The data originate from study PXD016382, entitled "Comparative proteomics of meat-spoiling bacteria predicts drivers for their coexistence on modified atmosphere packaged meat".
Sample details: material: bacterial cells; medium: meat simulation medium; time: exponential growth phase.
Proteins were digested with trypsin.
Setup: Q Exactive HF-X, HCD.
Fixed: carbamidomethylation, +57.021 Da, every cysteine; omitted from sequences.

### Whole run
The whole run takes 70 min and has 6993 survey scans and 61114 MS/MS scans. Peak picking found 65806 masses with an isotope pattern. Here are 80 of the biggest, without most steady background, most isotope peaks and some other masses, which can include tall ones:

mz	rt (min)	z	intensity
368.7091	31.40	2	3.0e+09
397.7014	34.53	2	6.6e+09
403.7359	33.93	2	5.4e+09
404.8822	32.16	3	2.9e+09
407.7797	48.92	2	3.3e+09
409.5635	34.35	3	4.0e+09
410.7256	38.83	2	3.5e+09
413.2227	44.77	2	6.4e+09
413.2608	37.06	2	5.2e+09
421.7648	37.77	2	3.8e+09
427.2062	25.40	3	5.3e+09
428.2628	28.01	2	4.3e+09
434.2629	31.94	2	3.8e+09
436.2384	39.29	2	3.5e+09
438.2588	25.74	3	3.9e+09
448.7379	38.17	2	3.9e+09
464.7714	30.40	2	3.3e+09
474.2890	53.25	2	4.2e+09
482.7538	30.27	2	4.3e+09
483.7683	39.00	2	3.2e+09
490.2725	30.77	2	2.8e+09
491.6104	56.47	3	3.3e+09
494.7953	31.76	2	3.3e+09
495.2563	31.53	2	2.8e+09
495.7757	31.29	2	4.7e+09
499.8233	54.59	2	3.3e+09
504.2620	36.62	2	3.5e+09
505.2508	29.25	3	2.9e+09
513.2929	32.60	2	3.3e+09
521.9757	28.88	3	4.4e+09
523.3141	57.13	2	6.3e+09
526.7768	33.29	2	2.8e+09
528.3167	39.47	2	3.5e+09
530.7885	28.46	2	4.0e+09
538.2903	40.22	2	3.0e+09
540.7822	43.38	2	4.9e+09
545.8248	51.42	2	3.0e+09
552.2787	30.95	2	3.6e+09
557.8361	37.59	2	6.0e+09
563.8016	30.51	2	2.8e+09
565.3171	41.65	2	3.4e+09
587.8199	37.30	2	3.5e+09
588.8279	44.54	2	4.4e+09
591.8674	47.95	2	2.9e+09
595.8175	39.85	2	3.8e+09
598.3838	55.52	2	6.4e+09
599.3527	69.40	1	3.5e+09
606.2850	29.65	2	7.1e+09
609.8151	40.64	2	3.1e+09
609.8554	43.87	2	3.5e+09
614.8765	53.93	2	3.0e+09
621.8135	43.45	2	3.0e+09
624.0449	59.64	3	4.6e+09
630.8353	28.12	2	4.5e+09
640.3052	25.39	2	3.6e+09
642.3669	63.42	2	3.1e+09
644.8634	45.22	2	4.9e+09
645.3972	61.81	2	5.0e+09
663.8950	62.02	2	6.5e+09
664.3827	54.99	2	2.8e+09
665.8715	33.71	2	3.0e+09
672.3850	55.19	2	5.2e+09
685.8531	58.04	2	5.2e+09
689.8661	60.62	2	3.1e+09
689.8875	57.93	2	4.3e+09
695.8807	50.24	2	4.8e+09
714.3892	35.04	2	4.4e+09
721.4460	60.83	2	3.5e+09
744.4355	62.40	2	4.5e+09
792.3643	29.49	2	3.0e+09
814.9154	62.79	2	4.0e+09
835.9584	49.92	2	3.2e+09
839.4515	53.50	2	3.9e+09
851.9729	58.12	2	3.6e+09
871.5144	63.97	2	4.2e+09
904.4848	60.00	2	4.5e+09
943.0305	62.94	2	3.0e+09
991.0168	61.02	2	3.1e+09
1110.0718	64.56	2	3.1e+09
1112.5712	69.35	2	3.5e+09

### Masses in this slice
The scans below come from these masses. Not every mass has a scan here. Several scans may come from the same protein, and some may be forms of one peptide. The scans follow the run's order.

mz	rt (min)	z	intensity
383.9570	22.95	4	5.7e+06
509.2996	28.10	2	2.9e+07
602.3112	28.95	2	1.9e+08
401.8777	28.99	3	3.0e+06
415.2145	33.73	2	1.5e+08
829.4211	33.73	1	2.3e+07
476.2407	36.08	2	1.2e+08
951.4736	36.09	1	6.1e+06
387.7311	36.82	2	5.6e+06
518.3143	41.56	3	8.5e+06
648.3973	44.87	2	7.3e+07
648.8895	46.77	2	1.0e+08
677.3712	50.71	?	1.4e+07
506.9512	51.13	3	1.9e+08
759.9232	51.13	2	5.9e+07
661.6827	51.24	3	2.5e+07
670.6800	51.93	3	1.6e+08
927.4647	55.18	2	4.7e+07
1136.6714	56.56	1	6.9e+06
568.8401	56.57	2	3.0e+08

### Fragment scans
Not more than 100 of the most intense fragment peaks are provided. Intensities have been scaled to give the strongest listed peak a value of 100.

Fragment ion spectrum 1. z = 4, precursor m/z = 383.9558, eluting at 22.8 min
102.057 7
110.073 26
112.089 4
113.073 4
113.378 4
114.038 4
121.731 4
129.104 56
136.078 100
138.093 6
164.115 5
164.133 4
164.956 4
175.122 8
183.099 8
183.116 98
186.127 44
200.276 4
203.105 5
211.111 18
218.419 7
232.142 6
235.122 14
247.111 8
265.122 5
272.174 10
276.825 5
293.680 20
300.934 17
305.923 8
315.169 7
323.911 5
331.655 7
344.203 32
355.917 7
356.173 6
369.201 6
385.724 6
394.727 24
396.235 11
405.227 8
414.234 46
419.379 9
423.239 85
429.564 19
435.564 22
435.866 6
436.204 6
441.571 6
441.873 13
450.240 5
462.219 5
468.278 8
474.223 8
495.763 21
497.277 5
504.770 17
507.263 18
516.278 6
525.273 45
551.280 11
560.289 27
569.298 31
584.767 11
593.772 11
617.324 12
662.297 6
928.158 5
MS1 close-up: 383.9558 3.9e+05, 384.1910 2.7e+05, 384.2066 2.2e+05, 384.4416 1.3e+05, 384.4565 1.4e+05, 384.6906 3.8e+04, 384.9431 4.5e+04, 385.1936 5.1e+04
Suggested sequence: EVGKE[-18.0106]YGTTTGRPR
Posterior probability: 70%
Close rivals: E[-18.0106]VGKEYGTTTGRPR - 15%
From: Adenylosuccinate synthetase (purA, A0A2R8A4T9)
Peak assignments under the best match: 136.08 Imm-Y | 423.24 y8++ | 414.23 b4 | 525.27 b5 | 186.13 int(GK) | 344.20 y6++ | 560.29 y10++ | 394.73 y7++ | 435.56 y12+++ | 495.76 y9-H2O++ | 293.68 y5++ | 211.11 b2-H2O | 507.26 b5-H2O | 504.77 y9++ | 551.28 y10-H2O++ | 396.24 b4-H2O | 272.17 y2 | 175.12 y1 | 468.28 y4-NH3 | 102.06 a1 | 385.72 y7-H2O++ | 497.28 a5 | 203.11 int(TT) | 112.09 Imm-R-NH3

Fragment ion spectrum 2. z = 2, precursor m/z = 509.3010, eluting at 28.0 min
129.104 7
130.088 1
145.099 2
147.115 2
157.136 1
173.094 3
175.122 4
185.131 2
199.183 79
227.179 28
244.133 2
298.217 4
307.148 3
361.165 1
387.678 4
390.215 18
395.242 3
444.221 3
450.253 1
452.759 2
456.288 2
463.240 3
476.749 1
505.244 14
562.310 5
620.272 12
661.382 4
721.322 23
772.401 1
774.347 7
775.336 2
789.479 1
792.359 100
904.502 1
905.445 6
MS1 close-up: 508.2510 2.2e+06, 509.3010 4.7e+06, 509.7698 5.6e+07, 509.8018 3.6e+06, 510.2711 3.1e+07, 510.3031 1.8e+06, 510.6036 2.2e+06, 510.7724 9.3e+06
Suggested sequence: IDKVVGVCK
Posterior probability: 90%
From: Adenylosuccinate synthetase (purA, A0A2R8A4T9)
Peak assignments: 129.10 y1-H2O | 562.31 y5 | 661.38 y6 | 307.15 y2 | 395.24 y7++ | 463.24 y4 | 147.12 y1 | 452.76 y8++ | 456.29 b4 | 904.50 y8 | 789.48 y7 | 130.09 y1-NH3
Probably co-isolated: LIATDDGSAR, charge 2, m/z 509.77; its peaks: 175.12 y1 | 227.18 b2 | 298.22 b3 | 390.22 y4 | 505.24 y5 | 620.27 y6 | 721.32 y7 | 792.36 y8 | 905.45 y9

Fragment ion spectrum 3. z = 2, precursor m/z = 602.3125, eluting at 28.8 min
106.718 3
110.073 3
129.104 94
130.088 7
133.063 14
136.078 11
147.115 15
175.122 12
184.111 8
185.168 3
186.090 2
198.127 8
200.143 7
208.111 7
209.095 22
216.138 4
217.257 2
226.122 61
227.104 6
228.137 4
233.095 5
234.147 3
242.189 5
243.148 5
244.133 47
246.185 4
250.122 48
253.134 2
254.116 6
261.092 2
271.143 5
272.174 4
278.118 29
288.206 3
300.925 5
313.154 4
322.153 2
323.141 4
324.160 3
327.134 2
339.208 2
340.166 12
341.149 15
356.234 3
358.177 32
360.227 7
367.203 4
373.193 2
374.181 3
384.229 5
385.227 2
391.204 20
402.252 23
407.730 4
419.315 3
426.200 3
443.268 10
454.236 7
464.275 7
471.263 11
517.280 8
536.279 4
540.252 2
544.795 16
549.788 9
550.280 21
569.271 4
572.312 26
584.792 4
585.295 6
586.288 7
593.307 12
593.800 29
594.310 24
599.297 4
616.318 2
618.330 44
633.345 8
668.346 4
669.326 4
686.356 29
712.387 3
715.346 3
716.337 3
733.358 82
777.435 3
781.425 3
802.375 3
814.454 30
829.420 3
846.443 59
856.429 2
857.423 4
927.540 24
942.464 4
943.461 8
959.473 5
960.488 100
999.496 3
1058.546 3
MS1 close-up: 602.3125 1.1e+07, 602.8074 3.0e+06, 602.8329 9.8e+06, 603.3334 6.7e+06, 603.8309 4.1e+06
Suggested sequence: DKNIDTDNLR
Posterior probability: 99%
From: Adenylosuccinate synthetase (purA, A0A2R8A4T9)
Peak assignments: 960.49 y8 | 733.36 y6 | 226.12 b2-H2O | 846.44 y7 | 244.13 b2 | 618.33 y5 | 358.18 b3 | 593.80 prec-NH3++ | 402.25 y3 | 544.80 y9++ | 341.15 b3-NH3 | 175.12 y1 | 593.31 prec-H2O++ | 340.17 b3-H2O | 471.26 b4 | 443.27 a4 | 943.46 y8-NH3 | 517.28 y4 | 454.24 b4-NH3 | 586.29 b5 | 200.14 int(NI-CO) | 227.10 b2-NH3 | 243.15 int(KN) | 216.14 a2 | 536.28 y9-NH3++ | 228.14 int(NI) | 669.33 b6-H2O | 356.23 int(KNI) | 715.35 y6-H2O | 802.38 b7 | 288.21 y2 | 829.42 y7-NH3 | 716.34 y6-NH3 | 385.23 y3-NH3

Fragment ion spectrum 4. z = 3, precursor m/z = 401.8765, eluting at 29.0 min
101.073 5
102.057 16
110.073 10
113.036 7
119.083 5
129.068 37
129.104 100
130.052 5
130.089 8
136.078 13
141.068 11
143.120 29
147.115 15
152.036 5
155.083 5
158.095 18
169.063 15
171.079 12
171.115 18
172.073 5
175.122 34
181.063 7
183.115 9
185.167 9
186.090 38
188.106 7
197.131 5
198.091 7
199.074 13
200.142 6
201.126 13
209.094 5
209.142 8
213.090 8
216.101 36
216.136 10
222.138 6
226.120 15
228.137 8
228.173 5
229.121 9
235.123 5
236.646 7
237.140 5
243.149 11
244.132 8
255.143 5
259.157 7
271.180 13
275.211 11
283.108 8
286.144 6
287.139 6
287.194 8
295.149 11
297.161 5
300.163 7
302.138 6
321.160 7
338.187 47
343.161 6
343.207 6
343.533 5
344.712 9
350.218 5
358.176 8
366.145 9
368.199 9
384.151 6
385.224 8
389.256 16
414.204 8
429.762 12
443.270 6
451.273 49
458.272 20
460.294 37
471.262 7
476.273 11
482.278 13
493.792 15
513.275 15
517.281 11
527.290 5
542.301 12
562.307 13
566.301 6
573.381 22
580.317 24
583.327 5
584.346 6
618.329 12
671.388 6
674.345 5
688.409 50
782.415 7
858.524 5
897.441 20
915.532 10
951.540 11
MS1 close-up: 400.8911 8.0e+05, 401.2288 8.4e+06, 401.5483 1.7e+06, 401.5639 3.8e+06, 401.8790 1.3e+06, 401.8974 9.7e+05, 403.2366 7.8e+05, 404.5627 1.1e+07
The same neutral mass as scan 3, in a different charge state and at about the same time. Recurring here: that scan's b2, b3, b4, y1, y4 and y5.
Suggested sequence: DKNIDTDNLR
Posterior probability: 90%
From: Adenylosuccinate synthetase (purA, A0A2R8A4T9)
Peak assignments: 175.12 y1 | 158.10 y1-NH3 | 226.12 b2-H2O | 271.18 y2-NH3 | 618.33 y5 | 171.08 b3-NH3++ | 517.28 y4 | 216.14 a2 | 385.22 y3-NH3 | 244.13 b2 | 358.18 b3 | 471.26 b4 | 443.27 a4
Probably co-isolated: TNAGGIDLANKK, charge 3, m/z 401.23; its peaks: 147.12 y1 | 216.10 b2 | 275.21 y2 | 287.14 b3 | 389.26 y3 | 460.29 y4 | 573.38 y5 | 688.41 y6 | 915.53 y9

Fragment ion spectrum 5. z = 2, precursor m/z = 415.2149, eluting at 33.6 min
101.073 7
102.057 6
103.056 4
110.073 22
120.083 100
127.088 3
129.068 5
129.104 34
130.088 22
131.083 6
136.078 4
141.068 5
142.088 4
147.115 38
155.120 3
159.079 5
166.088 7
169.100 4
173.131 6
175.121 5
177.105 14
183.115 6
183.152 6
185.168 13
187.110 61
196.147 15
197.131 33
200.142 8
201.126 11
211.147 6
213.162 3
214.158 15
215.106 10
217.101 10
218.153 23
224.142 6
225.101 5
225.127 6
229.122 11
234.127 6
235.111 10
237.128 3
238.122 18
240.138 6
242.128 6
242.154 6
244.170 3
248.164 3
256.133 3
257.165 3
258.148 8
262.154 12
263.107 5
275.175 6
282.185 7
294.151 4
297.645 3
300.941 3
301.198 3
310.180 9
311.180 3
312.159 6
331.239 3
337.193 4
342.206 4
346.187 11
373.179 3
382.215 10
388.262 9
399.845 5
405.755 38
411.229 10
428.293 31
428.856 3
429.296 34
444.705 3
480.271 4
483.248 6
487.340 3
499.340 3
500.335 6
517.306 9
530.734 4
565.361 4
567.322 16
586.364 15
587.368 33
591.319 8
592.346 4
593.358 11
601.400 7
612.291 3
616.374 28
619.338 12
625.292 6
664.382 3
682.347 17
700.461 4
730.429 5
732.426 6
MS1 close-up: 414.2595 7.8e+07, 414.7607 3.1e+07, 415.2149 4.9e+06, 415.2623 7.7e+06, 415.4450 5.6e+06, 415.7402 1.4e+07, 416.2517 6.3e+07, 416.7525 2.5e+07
Suggested sequence: FDGVTYK
Posterior probability: 98%
From: Adenylosuccinate synthetase (purA, A0A2R8A4T9)
Peak assignments: 120.08 Imm-F | 147.12 y1 | 129.10 y1-H2O | 130.09 y1-NH3 | 682.35 y6 | 567.32 y5 | 235.11 a2 | 411.23 y3 | 310.18 y2 | 258.15 int(GVT) | 240.14 int(GVT-H2O) | 263.11 b2 | 136.08 Imm-Y | 373.18 int(DGVT)

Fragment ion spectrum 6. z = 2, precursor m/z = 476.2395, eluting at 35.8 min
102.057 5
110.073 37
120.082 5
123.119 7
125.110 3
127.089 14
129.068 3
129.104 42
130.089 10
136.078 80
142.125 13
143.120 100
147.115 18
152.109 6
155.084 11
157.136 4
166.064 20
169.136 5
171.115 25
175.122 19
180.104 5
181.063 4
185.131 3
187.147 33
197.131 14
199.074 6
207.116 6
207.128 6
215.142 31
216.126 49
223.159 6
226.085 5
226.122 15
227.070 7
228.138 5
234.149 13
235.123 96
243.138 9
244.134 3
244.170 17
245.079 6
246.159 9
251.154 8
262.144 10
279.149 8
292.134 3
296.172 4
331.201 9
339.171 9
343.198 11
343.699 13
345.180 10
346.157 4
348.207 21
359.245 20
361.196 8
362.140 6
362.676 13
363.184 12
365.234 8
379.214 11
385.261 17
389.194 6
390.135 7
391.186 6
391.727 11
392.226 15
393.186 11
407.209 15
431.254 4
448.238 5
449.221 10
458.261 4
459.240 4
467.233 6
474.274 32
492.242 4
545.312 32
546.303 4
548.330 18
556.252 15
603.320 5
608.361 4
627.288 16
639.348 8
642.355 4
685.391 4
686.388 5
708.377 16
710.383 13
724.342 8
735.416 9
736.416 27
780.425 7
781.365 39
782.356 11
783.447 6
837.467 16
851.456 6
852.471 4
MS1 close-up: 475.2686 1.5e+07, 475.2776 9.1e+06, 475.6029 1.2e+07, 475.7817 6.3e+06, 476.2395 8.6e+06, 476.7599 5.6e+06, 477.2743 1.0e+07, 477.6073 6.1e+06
Suggested sequence: GIGPAYMDK
Posterior probability: 99%
From: Adenylosuccinate synthetase (purA, A0A2R8A4T9)
Peak assignments: 143.12 a2 | 136.08 Imm-Y | 129.10 y1-H2O | 781.37 y7 | 171.12 b2 | 147.12 y1 | 627.29 y5 | 226.12 int(GPA) | 556.25 y4 | 362.68 y6++ | 393.19 y3 | 262.14 y2 | 130.09 y1-NH3 | 724.34 y6 | 467.23 prec-H2O++ | 391.19 y7++ | 228.14 b3 | 244.13 y2-H2O
Probably co-isolated: KLAVDDPHYPLR, charge 3, m/z 475.27; its peaks: 175.12 y1 | 385.26 y3 | 548.33 y4 | 642.36 b6 | 685.39 y5

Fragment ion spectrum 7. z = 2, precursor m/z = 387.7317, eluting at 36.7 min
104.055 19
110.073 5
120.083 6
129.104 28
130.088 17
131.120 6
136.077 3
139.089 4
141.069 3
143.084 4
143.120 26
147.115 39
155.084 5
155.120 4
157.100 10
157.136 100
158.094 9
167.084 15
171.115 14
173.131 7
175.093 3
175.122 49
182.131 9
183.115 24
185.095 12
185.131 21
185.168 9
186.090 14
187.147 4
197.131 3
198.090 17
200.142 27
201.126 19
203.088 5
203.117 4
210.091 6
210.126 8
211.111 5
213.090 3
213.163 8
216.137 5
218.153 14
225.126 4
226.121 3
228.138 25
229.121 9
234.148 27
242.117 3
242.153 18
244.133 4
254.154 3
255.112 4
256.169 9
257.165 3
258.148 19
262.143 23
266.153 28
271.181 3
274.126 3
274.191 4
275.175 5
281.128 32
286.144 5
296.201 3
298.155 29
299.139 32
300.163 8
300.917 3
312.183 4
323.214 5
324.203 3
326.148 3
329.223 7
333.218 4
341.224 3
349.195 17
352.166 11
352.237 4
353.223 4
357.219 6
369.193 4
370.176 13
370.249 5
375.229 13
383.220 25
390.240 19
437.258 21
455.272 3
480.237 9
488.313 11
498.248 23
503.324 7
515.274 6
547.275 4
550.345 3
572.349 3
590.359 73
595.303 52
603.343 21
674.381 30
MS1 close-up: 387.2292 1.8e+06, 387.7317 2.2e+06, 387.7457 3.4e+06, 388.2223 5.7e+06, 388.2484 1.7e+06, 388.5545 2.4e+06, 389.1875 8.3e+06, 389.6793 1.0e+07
Suggested sequence: VADLLDK as its M+1 isotope
Posterior probability: 99%
From: Adenylosuccinate synthetase (purA, A0A2R8A4T9)
Peak assignments: 147.12 y1 | 674.38 y6 | 129.10 y1-H2O | 143.12 a2 | 262.14 y2 | 603.34 y5 | 258.15 a3 | 130.09 y1-NH3 | 171.12 b2 | 375.23 y3 | 488.31 y4 | 357.22 y3-H2O | 286.14 b3 | 244.13 y2-H2O

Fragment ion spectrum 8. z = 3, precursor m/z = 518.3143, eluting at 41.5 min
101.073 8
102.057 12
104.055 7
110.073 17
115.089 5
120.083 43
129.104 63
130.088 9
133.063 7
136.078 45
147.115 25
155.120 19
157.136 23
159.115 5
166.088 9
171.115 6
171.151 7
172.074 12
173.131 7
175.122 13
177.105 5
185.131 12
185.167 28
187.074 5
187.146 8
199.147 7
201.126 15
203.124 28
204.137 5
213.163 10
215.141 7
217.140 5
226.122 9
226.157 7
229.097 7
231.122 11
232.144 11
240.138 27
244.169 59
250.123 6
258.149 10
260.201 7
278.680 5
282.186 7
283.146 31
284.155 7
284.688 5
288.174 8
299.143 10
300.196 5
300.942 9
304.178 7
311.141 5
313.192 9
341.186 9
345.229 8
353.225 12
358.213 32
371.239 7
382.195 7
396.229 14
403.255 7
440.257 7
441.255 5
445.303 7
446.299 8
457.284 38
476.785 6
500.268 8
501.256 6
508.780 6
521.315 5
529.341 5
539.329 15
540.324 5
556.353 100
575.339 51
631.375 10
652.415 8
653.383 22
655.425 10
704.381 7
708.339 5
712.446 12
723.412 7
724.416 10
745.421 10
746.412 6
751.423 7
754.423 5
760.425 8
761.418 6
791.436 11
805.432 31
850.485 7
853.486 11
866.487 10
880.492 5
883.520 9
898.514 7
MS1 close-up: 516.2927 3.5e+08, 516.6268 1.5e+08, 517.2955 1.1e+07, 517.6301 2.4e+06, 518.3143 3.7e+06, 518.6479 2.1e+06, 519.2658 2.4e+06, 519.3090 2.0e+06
Suggested sequence: EKISVIGNGVVVNPK
Posterior probability: 99%
From: Adenylosuccinate synthetase (purA, A0A2R8A4T9)
Peak assignments: 556.35 y5 | 129.10 y1-H2O | 244.17 y2 | 457.28 y4 | 358.21 y3 | 240.14 b2-H2O | 147.12 y1 | 539.33 b5-H2O | 353.23 b3-H2O | 102.06 a1 | 712.45 y7 | 258.15 b2 | 655.43 y6 | 866.49 y9-NH3 | 341.19 y3-NH3 | 130.09 y1-NH3 | 313.19 int(VVN) | 883.52 y9 | 652.42 b6-H2O | 282.19 int(ISV-H2O) | 898.51 b9 | 440.26 b4-H2O | 229.10 int(GNG) | 226.16 y2-H2O | 278.68 y5++ | 300.20 int(ISV)

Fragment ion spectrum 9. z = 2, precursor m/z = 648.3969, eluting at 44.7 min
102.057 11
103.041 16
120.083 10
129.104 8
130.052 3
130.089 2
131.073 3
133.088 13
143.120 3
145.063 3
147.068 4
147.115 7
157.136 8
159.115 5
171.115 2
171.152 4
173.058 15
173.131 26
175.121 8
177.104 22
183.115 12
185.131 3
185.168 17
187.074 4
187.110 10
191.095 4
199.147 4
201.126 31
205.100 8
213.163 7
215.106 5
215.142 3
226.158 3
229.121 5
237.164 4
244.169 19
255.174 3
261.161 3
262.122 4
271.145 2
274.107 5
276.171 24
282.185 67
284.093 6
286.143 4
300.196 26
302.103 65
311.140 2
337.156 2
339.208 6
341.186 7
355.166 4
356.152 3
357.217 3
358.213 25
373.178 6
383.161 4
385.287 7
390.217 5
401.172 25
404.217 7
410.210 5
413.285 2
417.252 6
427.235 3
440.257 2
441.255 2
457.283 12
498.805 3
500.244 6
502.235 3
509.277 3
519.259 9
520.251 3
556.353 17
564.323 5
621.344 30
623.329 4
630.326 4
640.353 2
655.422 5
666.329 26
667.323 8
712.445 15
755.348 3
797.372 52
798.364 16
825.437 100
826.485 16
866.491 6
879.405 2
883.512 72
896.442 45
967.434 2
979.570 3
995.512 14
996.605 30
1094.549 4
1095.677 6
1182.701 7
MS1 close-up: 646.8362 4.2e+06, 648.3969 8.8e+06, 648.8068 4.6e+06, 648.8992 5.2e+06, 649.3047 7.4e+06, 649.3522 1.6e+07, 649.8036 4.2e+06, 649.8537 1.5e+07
Against scan 8, the neutral mass is about 257.14 Da lighter. The peaks in common include that scan's y1, y2, y3, y4, y5, y6, y7 and y9.
Suggested sequence: ISVIGNGVVVNPK
Posterior probability: 99%
From: Adenylosuccinate synthetase (purA, A0A2R8A4T9)
Peak assignments: 883.51 y9 | 282.19 b3-H2O | 201.13 b2 | 996.61 y10 | 300.20 b3 | 173.13 a2 | 358.21 y3 | 244.17 y2 | 556.35 y5 | 826.49 y8 | 712.45 y7 | 457.28 y4 | 183.12 b2-H2O | 129.10 y1-H2O | 147.12 y1 | 385.29 a4 | 341.19 y3-NH3 | 1182.70 y12 | 866.49 y9-NH3 | 1095.68 y11 | 655.42 y6 | 979.57 y10-NH3 | 498.81 y10++ | 357.22 int(SVIG) | 226.16 y2-H2O | 413.29 b4 | 440.26 y4-NH3 | 130.09 y1-NH3 | 271.15 int(NGV)
Probably co-isolated: DGEVVMFENTR, charge 2, m/z 648.81; its peaks: 173.06 b2 | 175.12 y1 | 276.17 y2 | 302.10 b3 | 390.22 y3 | 401.17 b4 | 500.24 b5 | 519.26 y4 | 666.33 y5 | 797.37 y6 | 896.44 y7 | 995.51 y8

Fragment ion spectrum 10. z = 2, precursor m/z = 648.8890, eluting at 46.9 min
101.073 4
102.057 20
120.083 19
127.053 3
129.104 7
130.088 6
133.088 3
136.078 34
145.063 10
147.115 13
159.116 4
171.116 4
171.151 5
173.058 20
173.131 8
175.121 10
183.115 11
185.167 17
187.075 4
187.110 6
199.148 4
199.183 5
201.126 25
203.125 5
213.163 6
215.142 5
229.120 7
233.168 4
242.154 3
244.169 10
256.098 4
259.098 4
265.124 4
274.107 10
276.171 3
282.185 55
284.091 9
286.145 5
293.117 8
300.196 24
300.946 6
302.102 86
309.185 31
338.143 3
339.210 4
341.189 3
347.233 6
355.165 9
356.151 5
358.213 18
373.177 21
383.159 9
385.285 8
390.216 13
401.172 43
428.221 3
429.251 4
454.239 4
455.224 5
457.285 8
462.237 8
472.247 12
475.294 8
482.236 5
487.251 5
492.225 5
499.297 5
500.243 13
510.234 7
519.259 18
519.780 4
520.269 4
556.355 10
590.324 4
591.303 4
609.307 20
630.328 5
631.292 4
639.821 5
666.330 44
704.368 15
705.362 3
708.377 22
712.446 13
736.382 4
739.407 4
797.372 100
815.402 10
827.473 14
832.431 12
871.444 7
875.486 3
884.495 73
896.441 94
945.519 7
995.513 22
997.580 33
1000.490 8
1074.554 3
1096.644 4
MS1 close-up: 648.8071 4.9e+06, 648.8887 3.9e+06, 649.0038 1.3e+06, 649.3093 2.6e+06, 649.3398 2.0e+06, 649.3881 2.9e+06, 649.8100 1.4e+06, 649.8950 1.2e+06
Compared with scan 9, the neutral mass is about 0.98 Da heavier. Shared peaks include that scan's b2, b3, y1, y2, y3, y4, y5 and y7. Moved by the same mass, divided by the ion's charge: scan 9's y8 to 827.47, y9 to 884.50, y10 to 997.58, y10++ to 499.30, y11 to 1096.64.
Suggested sequence: ISVIGN[+0.9840]GVVVNPK
Posterior probability: 99%
From: Adenylosuccinate synthetase (purA, A0A2R8A4T9)
Peak assignments: 884.50 y9 | 282.19 b3-H2O | 997.58 y10 | 201.13 b2 | 300.20 b3 | 358.21 y3 | 827.47 y8 | 712.45 y7 | 147.12 y1 | 183.12 b2-H2O | 244.17 y2 | 556.36 y5 | 173.13 a2 | 457.29 y4 | 129.10 y1-H2O | 130.09 y1-NH3 | 499.30 y10++ | 286.15 int(IGN[+0.9840]) | 1096.64 y11 | 341.19 y3-NH3

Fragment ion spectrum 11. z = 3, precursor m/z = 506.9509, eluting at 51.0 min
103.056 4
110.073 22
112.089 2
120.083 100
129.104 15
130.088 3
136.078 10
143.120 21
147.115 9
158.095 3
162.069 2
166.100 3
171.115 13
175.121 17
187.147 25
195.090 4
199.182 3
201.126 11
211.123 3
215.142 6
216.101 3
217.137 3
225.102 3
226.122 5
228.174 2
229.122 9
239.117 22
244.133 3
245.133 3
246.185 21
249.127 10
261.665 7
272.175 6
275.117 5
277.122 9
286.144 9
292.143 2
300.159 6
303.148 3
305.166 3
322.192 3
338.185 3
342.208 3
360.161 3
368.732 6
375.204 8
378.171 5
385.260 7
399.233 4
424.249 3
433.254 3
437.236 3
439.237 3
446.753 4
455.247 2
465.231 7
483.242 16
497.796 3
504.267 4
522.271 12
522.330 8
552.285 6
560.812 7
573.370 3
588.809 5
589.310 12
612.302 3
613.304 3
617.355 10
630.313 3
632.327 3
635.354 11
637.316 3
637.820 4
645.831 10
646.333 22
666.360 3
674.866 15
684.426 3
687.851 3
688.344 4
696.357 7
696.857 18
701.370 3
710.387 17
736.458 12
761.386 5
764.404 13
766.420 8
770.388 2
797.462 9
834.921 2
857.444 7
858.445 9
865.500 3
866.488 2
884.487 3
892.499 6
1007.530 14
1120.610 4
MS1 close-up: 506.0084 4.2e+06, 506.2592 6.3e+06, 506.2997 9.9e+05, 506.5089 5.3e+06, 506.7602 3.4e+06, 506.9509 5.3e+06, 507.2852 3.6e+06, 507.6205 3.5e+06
Suggested sequence: VADLLDKEIFAER
Posterior probability: 99%
From: Adenylosuccinate synthetase (purA, A0A2R8A4T9)
Peak assignments: 120.08 Imm-F | 143.12 a2 | 710.39 y12++ | 175.12 y1 | 674.87 y11++ | 1007.53 y8 | 764.40 y6 | 171.12 b2 | 522.27 y4 | 635.35 y5 | 617.36 y10++ | 286.14 b3 | 375.20 y3 | 560.81 y9++ | 300.16 int(ADL) | 892.50 y7 | 504.27 y8++ | 399.23 b4 | 446.75 y7++ | 1120.61 y9 | 884.49 b8 | 158.10 y1-NH3 | 342.21 int(DLL) | 666.36 y11-NH3++ | 112.09 Imm-R-NH3
Probably co-isolated: HTPFFTNYRPQFYFR, charge 4, m/z 506.01; its peaks: 239.12 b2 | 322.19 y2 | 483.24 b4 | 630.31 b5 | 632.33 y4 | 857.44 y6

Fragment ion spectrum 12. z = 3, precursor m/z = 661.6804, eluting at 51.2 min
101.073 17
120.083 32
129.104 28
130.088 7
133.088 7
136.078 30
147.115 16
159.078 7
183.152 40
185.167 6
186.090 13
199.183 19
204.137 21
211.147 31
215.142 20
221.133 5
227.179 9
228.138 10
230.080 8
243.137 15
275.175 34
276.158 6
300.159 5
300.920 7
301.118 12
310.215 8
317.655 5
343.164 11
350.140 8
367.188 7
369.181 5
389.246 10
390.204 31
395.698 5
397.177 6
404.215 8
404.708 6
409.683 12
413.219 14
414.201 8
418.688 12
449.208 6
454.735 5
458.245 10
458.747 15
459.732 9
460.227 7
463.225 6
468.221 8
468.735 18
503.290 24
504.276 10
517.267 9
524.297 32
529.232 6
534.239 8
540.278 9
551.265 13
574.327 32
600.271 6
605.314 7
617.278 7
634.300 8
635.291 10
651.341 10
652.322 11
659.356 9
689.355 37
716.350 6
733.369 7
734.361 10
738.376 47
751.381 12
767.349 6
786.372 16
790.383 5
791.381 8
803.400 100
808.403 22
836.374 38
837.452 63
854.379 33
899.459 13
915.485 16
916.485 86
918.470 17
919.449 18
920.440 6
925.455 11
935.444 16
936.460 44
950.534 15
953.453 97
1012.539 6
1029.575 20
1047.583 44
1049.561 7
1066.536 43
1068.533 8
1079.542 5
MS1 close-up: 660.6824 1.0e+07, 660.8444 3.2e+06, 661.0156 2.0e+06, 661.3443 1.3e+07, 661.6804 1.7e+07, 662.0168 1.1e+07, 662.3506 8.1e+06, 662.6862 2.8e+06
Suggested sequence: KYVCDTSVILNDALDAGK as its M+1 isotope
Posterior probability: 98%
From: Adenylosuccinate synthetase (purA, A0A2R8A4T9)
Peak assignments: 803.40 y8 | 953.45 b8 | 916.49 y9 | 1066.54 b9 | 836.37 b7-H2O | 689.36 y7 | 275.18 y3 | 854.38 b7 | 574.33 y6 | 390.20 y4 | 136.08 Imm-Y | 129.10 y1-H2O | 503.29 y5 | 204.14 y2 | 1029.58 y10 | 199.18 int(IL-CO) | 935.44 b8-H2O | 147.12 y1 | 786.37 y8-NH3 | 458.75 y9++ | 899.46 y9-NH3 | 418.69 b7-H2O++ | 301.12 int(NDA) | 925.46 a8 | 343.16 int(LND) | 228.14 int(LN) | 227.18 int(IL) | 414.20 int(LNDA) | 230.08 int(ND) | 468.22 b8-H2O++ | 130.09 y1-NH3 | 767.35 b6 | 1012.54 y10-NH3 | 300.16 int(DAL)

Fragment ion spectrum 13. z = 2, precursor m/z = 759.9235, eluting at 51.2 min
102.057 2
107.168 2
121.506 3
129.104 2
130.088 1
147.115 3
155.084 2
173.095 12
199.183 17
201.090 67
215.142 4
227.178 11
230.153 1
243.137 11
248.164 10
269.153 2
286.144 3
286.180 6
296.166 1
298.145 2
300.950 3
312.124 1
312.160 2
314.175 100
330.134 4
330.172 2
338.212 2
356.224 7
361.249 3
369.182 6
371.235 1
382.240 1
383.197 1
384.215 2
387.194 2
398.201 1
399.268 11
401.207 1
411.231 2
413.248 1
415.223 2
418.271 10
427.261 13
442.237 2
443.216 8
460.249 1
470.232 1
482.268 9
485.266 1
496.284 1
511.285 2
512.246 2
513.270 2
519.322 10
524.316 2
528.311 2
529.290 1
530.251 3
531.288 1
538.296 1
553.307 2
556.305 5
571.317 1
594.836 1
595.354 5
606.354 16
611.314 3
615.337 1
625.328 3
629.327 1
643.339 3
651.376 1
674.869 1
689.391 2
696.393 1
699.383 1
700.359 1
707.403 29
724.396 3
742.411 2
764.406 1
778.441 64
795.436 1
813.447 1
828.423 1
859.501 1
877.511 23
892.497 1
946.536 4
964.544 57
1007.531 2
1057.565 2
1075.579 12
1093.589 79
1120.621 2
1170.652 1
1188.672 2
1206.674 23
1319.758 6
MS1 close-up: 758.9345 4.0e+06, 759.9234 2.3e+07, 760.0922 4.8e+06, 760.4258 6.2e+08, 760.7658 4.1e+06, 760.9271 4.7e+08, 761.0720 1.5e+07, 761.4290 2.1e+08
Same neutral mass as scan 11, at another charge and at about the same time. The peaks in common include that scan's b3, y6, y7, y8, y9 and y11++.
Suggested sequence: VADLLDKEIFAER
Posterior probability: 90%
From: Adenylosuccinate synthetase (purA, A0A2R8A4T9)
Peak assignments: 286.14 b3 | 1007.53 y8 | 1120.62 y9 | 102.06 Imm-E | 764.41 y6 | 892.50 y7 | 674.87 y11++
Probably co-isolated: AELIESVATSTGLTK, charge 2, m/z 760.43; its peaks: 147.12 y1 | 201.09 b2 | 248.16 y2 | 314.18 b3 | 361.25 y3 | 418.27 y4 | 427.26 b4 | 519.32 y5 | 556.31 b5 | 606.35 y6 | 643.34 b6 | 707.40 y7 | 742.41 b7 | 778.44 y8 | 813.45 b8 | 877.51 y9 | 964.54 y10 | 1093.59 y11 | 1206.67 y12 | 1319.76 y13

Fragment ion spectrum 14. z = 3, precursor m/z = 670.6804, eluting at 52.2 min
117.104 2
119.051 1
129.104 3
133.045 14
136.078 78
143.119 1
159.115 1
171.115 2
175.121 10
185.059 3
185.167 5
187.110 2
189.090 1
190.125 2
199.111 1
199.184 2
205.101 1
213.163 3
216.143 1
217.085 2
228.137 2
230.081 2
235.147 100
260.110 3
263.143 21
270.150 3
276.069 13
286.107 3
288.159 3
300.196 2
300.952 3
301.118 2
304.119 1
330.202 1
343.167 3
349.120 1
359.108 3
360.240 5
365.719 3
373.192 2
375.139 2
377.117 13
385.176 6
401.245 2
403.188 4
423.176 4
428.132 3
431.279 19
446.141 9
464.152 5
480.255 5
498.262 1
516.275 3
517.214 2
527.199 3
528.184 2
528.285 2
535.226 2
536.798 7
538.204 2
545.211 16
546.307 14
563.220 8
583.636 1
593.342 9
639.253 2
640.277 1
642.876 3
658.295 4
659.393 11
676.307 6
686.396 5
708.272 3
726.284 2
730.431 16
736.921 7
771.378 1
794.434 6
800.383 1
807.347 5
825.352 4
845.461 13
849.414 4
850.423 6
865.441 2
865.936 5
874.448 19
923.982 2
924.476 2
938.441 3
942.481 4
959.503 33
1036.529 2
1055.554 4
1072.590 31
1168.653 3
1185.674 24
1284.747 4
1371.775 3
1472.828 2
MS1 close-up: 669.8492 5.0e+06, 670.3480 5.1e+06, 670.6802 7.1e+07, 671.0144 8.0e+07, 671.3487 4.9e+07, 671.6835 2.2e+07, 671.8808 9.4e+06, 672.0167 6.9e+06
Suggested sequence: YVCDTSVILNDALDAGKR
Posterior probability: 99%
From: Adenylosuccinate synthetase (purA, A0A2R8A4T9)
Peak assignments: 235.15 a2 | 136.08 Imm-Y | 959.50 y9 | 1072.59 y10 | 1185.67 y11 | 263.14 b2 | 874.45 y16++ | 431.28 y4 | 730.43 y7 | 133.05 Imm-C(cam) | 546.31 y5 | 845.46 y8 | 377.12 int(CDT) | 276.07 int(CD) | 659.39 y6 | 175.12 y1 | 593.34 y11++ | 536.80 y10++ | 736.92 y14++ | 794.43 y15++ | 480.26 y9++ | 807.35 b7-H2O | 360.24 y3 | 686.40 y13++ | 185.17 int(VI-CO) | 464.15 int(CDTS) | 865.94 y16-NH3++ | 942.48 y9-NH3 | 1284.75 y12 | 403.19 int(DTSV) | 423.18 b3 | 825.35 b7 | 1055.55 y10-NH3 | 270.15 int(TSV-H2O) | 359.11 int(CDT-H2O) | 286.11 int(DTS-H2O) | 642.88 y12++ | 1371.78 y13 | 708.27 b6-H2O | 343.17 int(LND) | 938.44 b8 | 1168.65 y11-NH3 | 288.16 int(TSV) | 365.72 y7++ | 260.11 int(VC) | 213.16 int(VI) | 924.48 y17++ isotope | 375.14 int(VCD) | 300.20 int(SVI) | 187.11 int(SV) | 865.44 y16-H2O++ | 230.08 int(ND) | 726.28 b6 | 923.98 y17++ | 401.25 int(TSVI) | 228.14 int(LN) | 528.29 y10-NH3++ | 538.20 b4 | 301.12 int(NDA) | 1472.83 y14 | 217.09 int(DT) | 639.25 b5 | 216.14 y4++ | 189.09 int(TS) | 330.20 y6++ | 159.12 int(SV-CO) | 304.12 int(DTS)

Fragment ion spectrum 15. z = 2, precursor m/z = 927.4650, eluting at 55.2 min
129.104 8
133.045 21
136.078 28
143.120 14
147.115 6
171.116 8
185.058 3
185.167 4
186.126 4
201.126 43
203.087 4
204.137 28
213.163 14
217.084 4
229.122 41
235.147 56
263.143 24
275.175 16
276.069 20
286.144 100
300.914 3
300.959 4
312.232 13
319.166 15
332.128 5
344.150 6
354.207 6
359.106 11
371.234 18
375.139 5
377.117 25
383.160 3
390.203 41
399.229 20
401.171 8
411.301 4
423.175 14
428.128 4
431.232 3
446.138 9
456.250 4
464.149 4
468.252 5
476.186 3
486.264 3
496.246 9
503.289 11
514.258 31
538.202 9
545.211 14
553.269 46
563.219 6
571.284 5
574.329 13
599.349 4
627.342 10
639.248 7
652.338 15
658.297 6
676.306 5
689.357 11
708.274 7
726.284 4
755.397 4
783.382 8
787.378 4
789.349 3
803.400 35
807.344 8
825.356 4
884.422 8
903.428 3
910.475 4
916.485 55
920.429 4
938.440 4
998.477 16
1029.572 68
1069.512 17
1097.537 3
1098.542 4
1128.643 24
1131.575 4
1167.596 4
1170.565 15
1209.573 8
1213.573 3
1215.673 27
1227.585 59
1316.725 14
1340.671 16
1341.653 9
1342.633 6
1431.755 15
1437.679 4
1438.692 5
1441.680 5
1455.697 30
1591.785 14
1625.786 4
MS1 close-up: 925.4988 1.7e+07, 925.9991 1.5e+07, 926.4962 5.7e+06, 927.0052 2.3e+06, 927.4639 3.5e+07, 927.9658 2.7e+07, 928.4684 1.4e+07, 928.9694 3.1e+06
Compared with scan 14, the neutral mass is about 156.10 Da lighter. The peaks in common include scan 14's b2, b3, b4, b5, b6, b7 and b8. Shifted by that mass: that scan's y3 to 204.14 (y2 here), y4 to 275.18 (y3 here), y5 to 390.20 (y4 here), y6 to 503.29 (y5 here), y7 to 574.33 (y6 here).
Suggested sequence: YVCDTSVILNDALDAGK
Posterior probability: 99%
From: Adenylosuccinate synthetase (purA, A0A2R8A4T9)
Peak assignments: 1029.57 y10 | 235.15 a2 | 916.49 y9 | 390.20 y4 | 803.40 y8 | 204.14 y2 | 136.08 Imm-Y | 1215.67 y12 | 377.12 int(CDT) | 263.14 b2 | 1128.64 y11 | 133.05 Imm-C(cam) | 275.18 y3 | 1431.76 y14 | 423.18 b3 | 1316.73 y13 | 1591.79 y15 | 574.33 y6 | 689.36 y7 | 503.29 y5 | 359.11 int(CDT-H2O) | 538.20 b4 | 807.34 b7-H2O | 129.10 y1-H2O | 639.25 b5 | 708.27 b6-H2O | 147.12 y1 | 375.14 int(VCD) | 920.43 b8-H2O | 726.28 b6 | 825.36 b7 | 456.25 int(ILND) | 464.15 int(CDTS) | 186.13 y2-H2O | 938.44 b8 | 486.26 y5-NH3 | 476.19 int(VCDT)

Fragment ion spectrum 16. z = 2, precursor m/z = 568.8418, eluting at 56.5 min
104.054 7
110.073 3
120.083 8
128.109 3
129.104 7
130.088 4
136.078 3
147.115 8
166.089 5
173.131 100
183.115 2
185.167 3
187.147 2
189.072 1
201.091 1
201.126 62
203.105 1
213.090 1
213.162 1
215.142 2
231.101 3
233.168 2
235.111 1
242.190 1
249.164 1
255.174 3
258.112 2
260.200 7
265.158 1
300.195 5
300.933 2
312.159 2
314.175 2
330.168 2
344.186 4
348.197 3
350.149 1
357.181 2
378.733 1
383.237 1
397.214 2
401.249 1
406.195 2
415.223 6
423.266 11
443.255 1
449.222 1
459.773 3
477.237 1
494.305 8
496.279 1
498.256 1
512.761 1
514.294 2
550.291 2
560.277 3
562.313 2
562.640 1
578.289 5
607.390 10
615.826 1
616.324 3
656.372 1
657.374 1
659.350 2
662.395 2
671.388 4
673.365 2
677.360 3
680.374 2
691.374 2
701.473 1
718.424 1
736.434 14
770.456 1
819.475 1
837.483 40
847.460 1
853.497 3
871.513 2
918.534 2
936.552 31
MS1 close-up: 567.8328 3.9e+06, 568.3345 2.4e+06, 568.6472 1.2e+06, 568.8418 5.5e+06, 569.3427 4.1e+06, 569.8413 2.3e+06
Suggested sequence: SLVTELAYLK
Posterior probability: 99%
From: Adenylosuccinate synthetase (purA, A0A2R8A4T9)
Peak assignments: 173.13 a2 | 201.13 b2 | 837.48 y7 | 936.55 y8 | 736.43 y6 | 423.27 y3 | 607.39 y5 | 494.31 y4 | 147.12 y1 | 260.20 y2 | 129.10 y1-H2O | 415.22 int(TELA) | 300.20 b3 | 344.19 int(TEL) | 130.09 y1-NH3 | 231.10 int(TE) | 348.20 int(LAY) | 136.08 Imm-Y | 459.77 y8-H2O++ | 185.17 int(LV-CO) | 312.16 int(VTE-H2O) | 314.18 int(ELA) | 918.53 y8-H2O | 183.12 b2-H2O | 330.17 int(VTE) | 242.19 y2-H2O | 213.16 int(LV) | 401.25 b4 | 477.24 int(ELAY) | 235.11 int(AY) | 718.42 y6-H2O | 819.48 y7-H2O | 213.09 int(TE-H2O) | 383.24 b4-H2O | 443.26 int(LVTE) | 203.11 int(TE-CO)

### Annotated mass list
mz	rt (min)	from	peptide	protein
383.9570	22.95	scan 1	EVGKE[-18.0106]YGTTTGRPR (site uncertain)	purA
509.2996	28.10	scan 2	IDKVVGVCK	purA
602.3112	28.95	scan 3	DKNIDTDNLR	purA
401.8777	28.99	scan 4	DKNIDTDNLR	purA
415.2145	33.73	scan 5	FDGVTYK	purA
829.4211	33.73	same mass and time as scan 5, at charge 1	FDGVTYK	purA
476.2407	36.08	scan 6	GIGPAYMDK	purA
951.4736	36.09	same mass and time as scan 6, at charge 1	GIGPAYMDK	purA
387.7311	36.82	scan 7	VADLLDK as its M+1 isotope	purA
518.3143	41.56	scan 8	EKISVIGNGVVVNPK	purA
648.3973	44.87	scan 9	ISVIGNGVVVNPK	purA
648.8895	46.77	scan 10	ISVIGN[+0.9840]GVVVNPK	purA
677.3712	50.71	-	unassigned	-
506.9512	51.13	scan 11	VADLLDKEIFAER	purA
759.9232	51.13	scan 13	VADLLDKEIFAER	purA
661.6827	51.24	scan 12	KYVCDTSVILNDALDAGK as its M+1 isotope	purA
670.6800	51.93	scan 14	YVCDTSVILNDALDAGKR	purA
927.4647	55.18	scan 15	YVCDTSVILNDALDAGK	purA
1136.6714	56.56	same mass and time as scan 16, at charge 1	SLVTELAYLK	purA
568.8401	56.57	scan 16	SLVTELAYLK	purA

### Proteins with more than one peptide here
- Scans 1, 2, 3, 4, 5, 6, 7, 8, 9, 10, 11, 12, 13, 14, 15 and 16: 13 peptides of Adenylosuccinate synthetase (purA, A0A2R8A4T9). These scans cover residues 45-51, 63-97, 131-139, 147-159, 198-216, 258-266 and 291-304 of its 430 residues.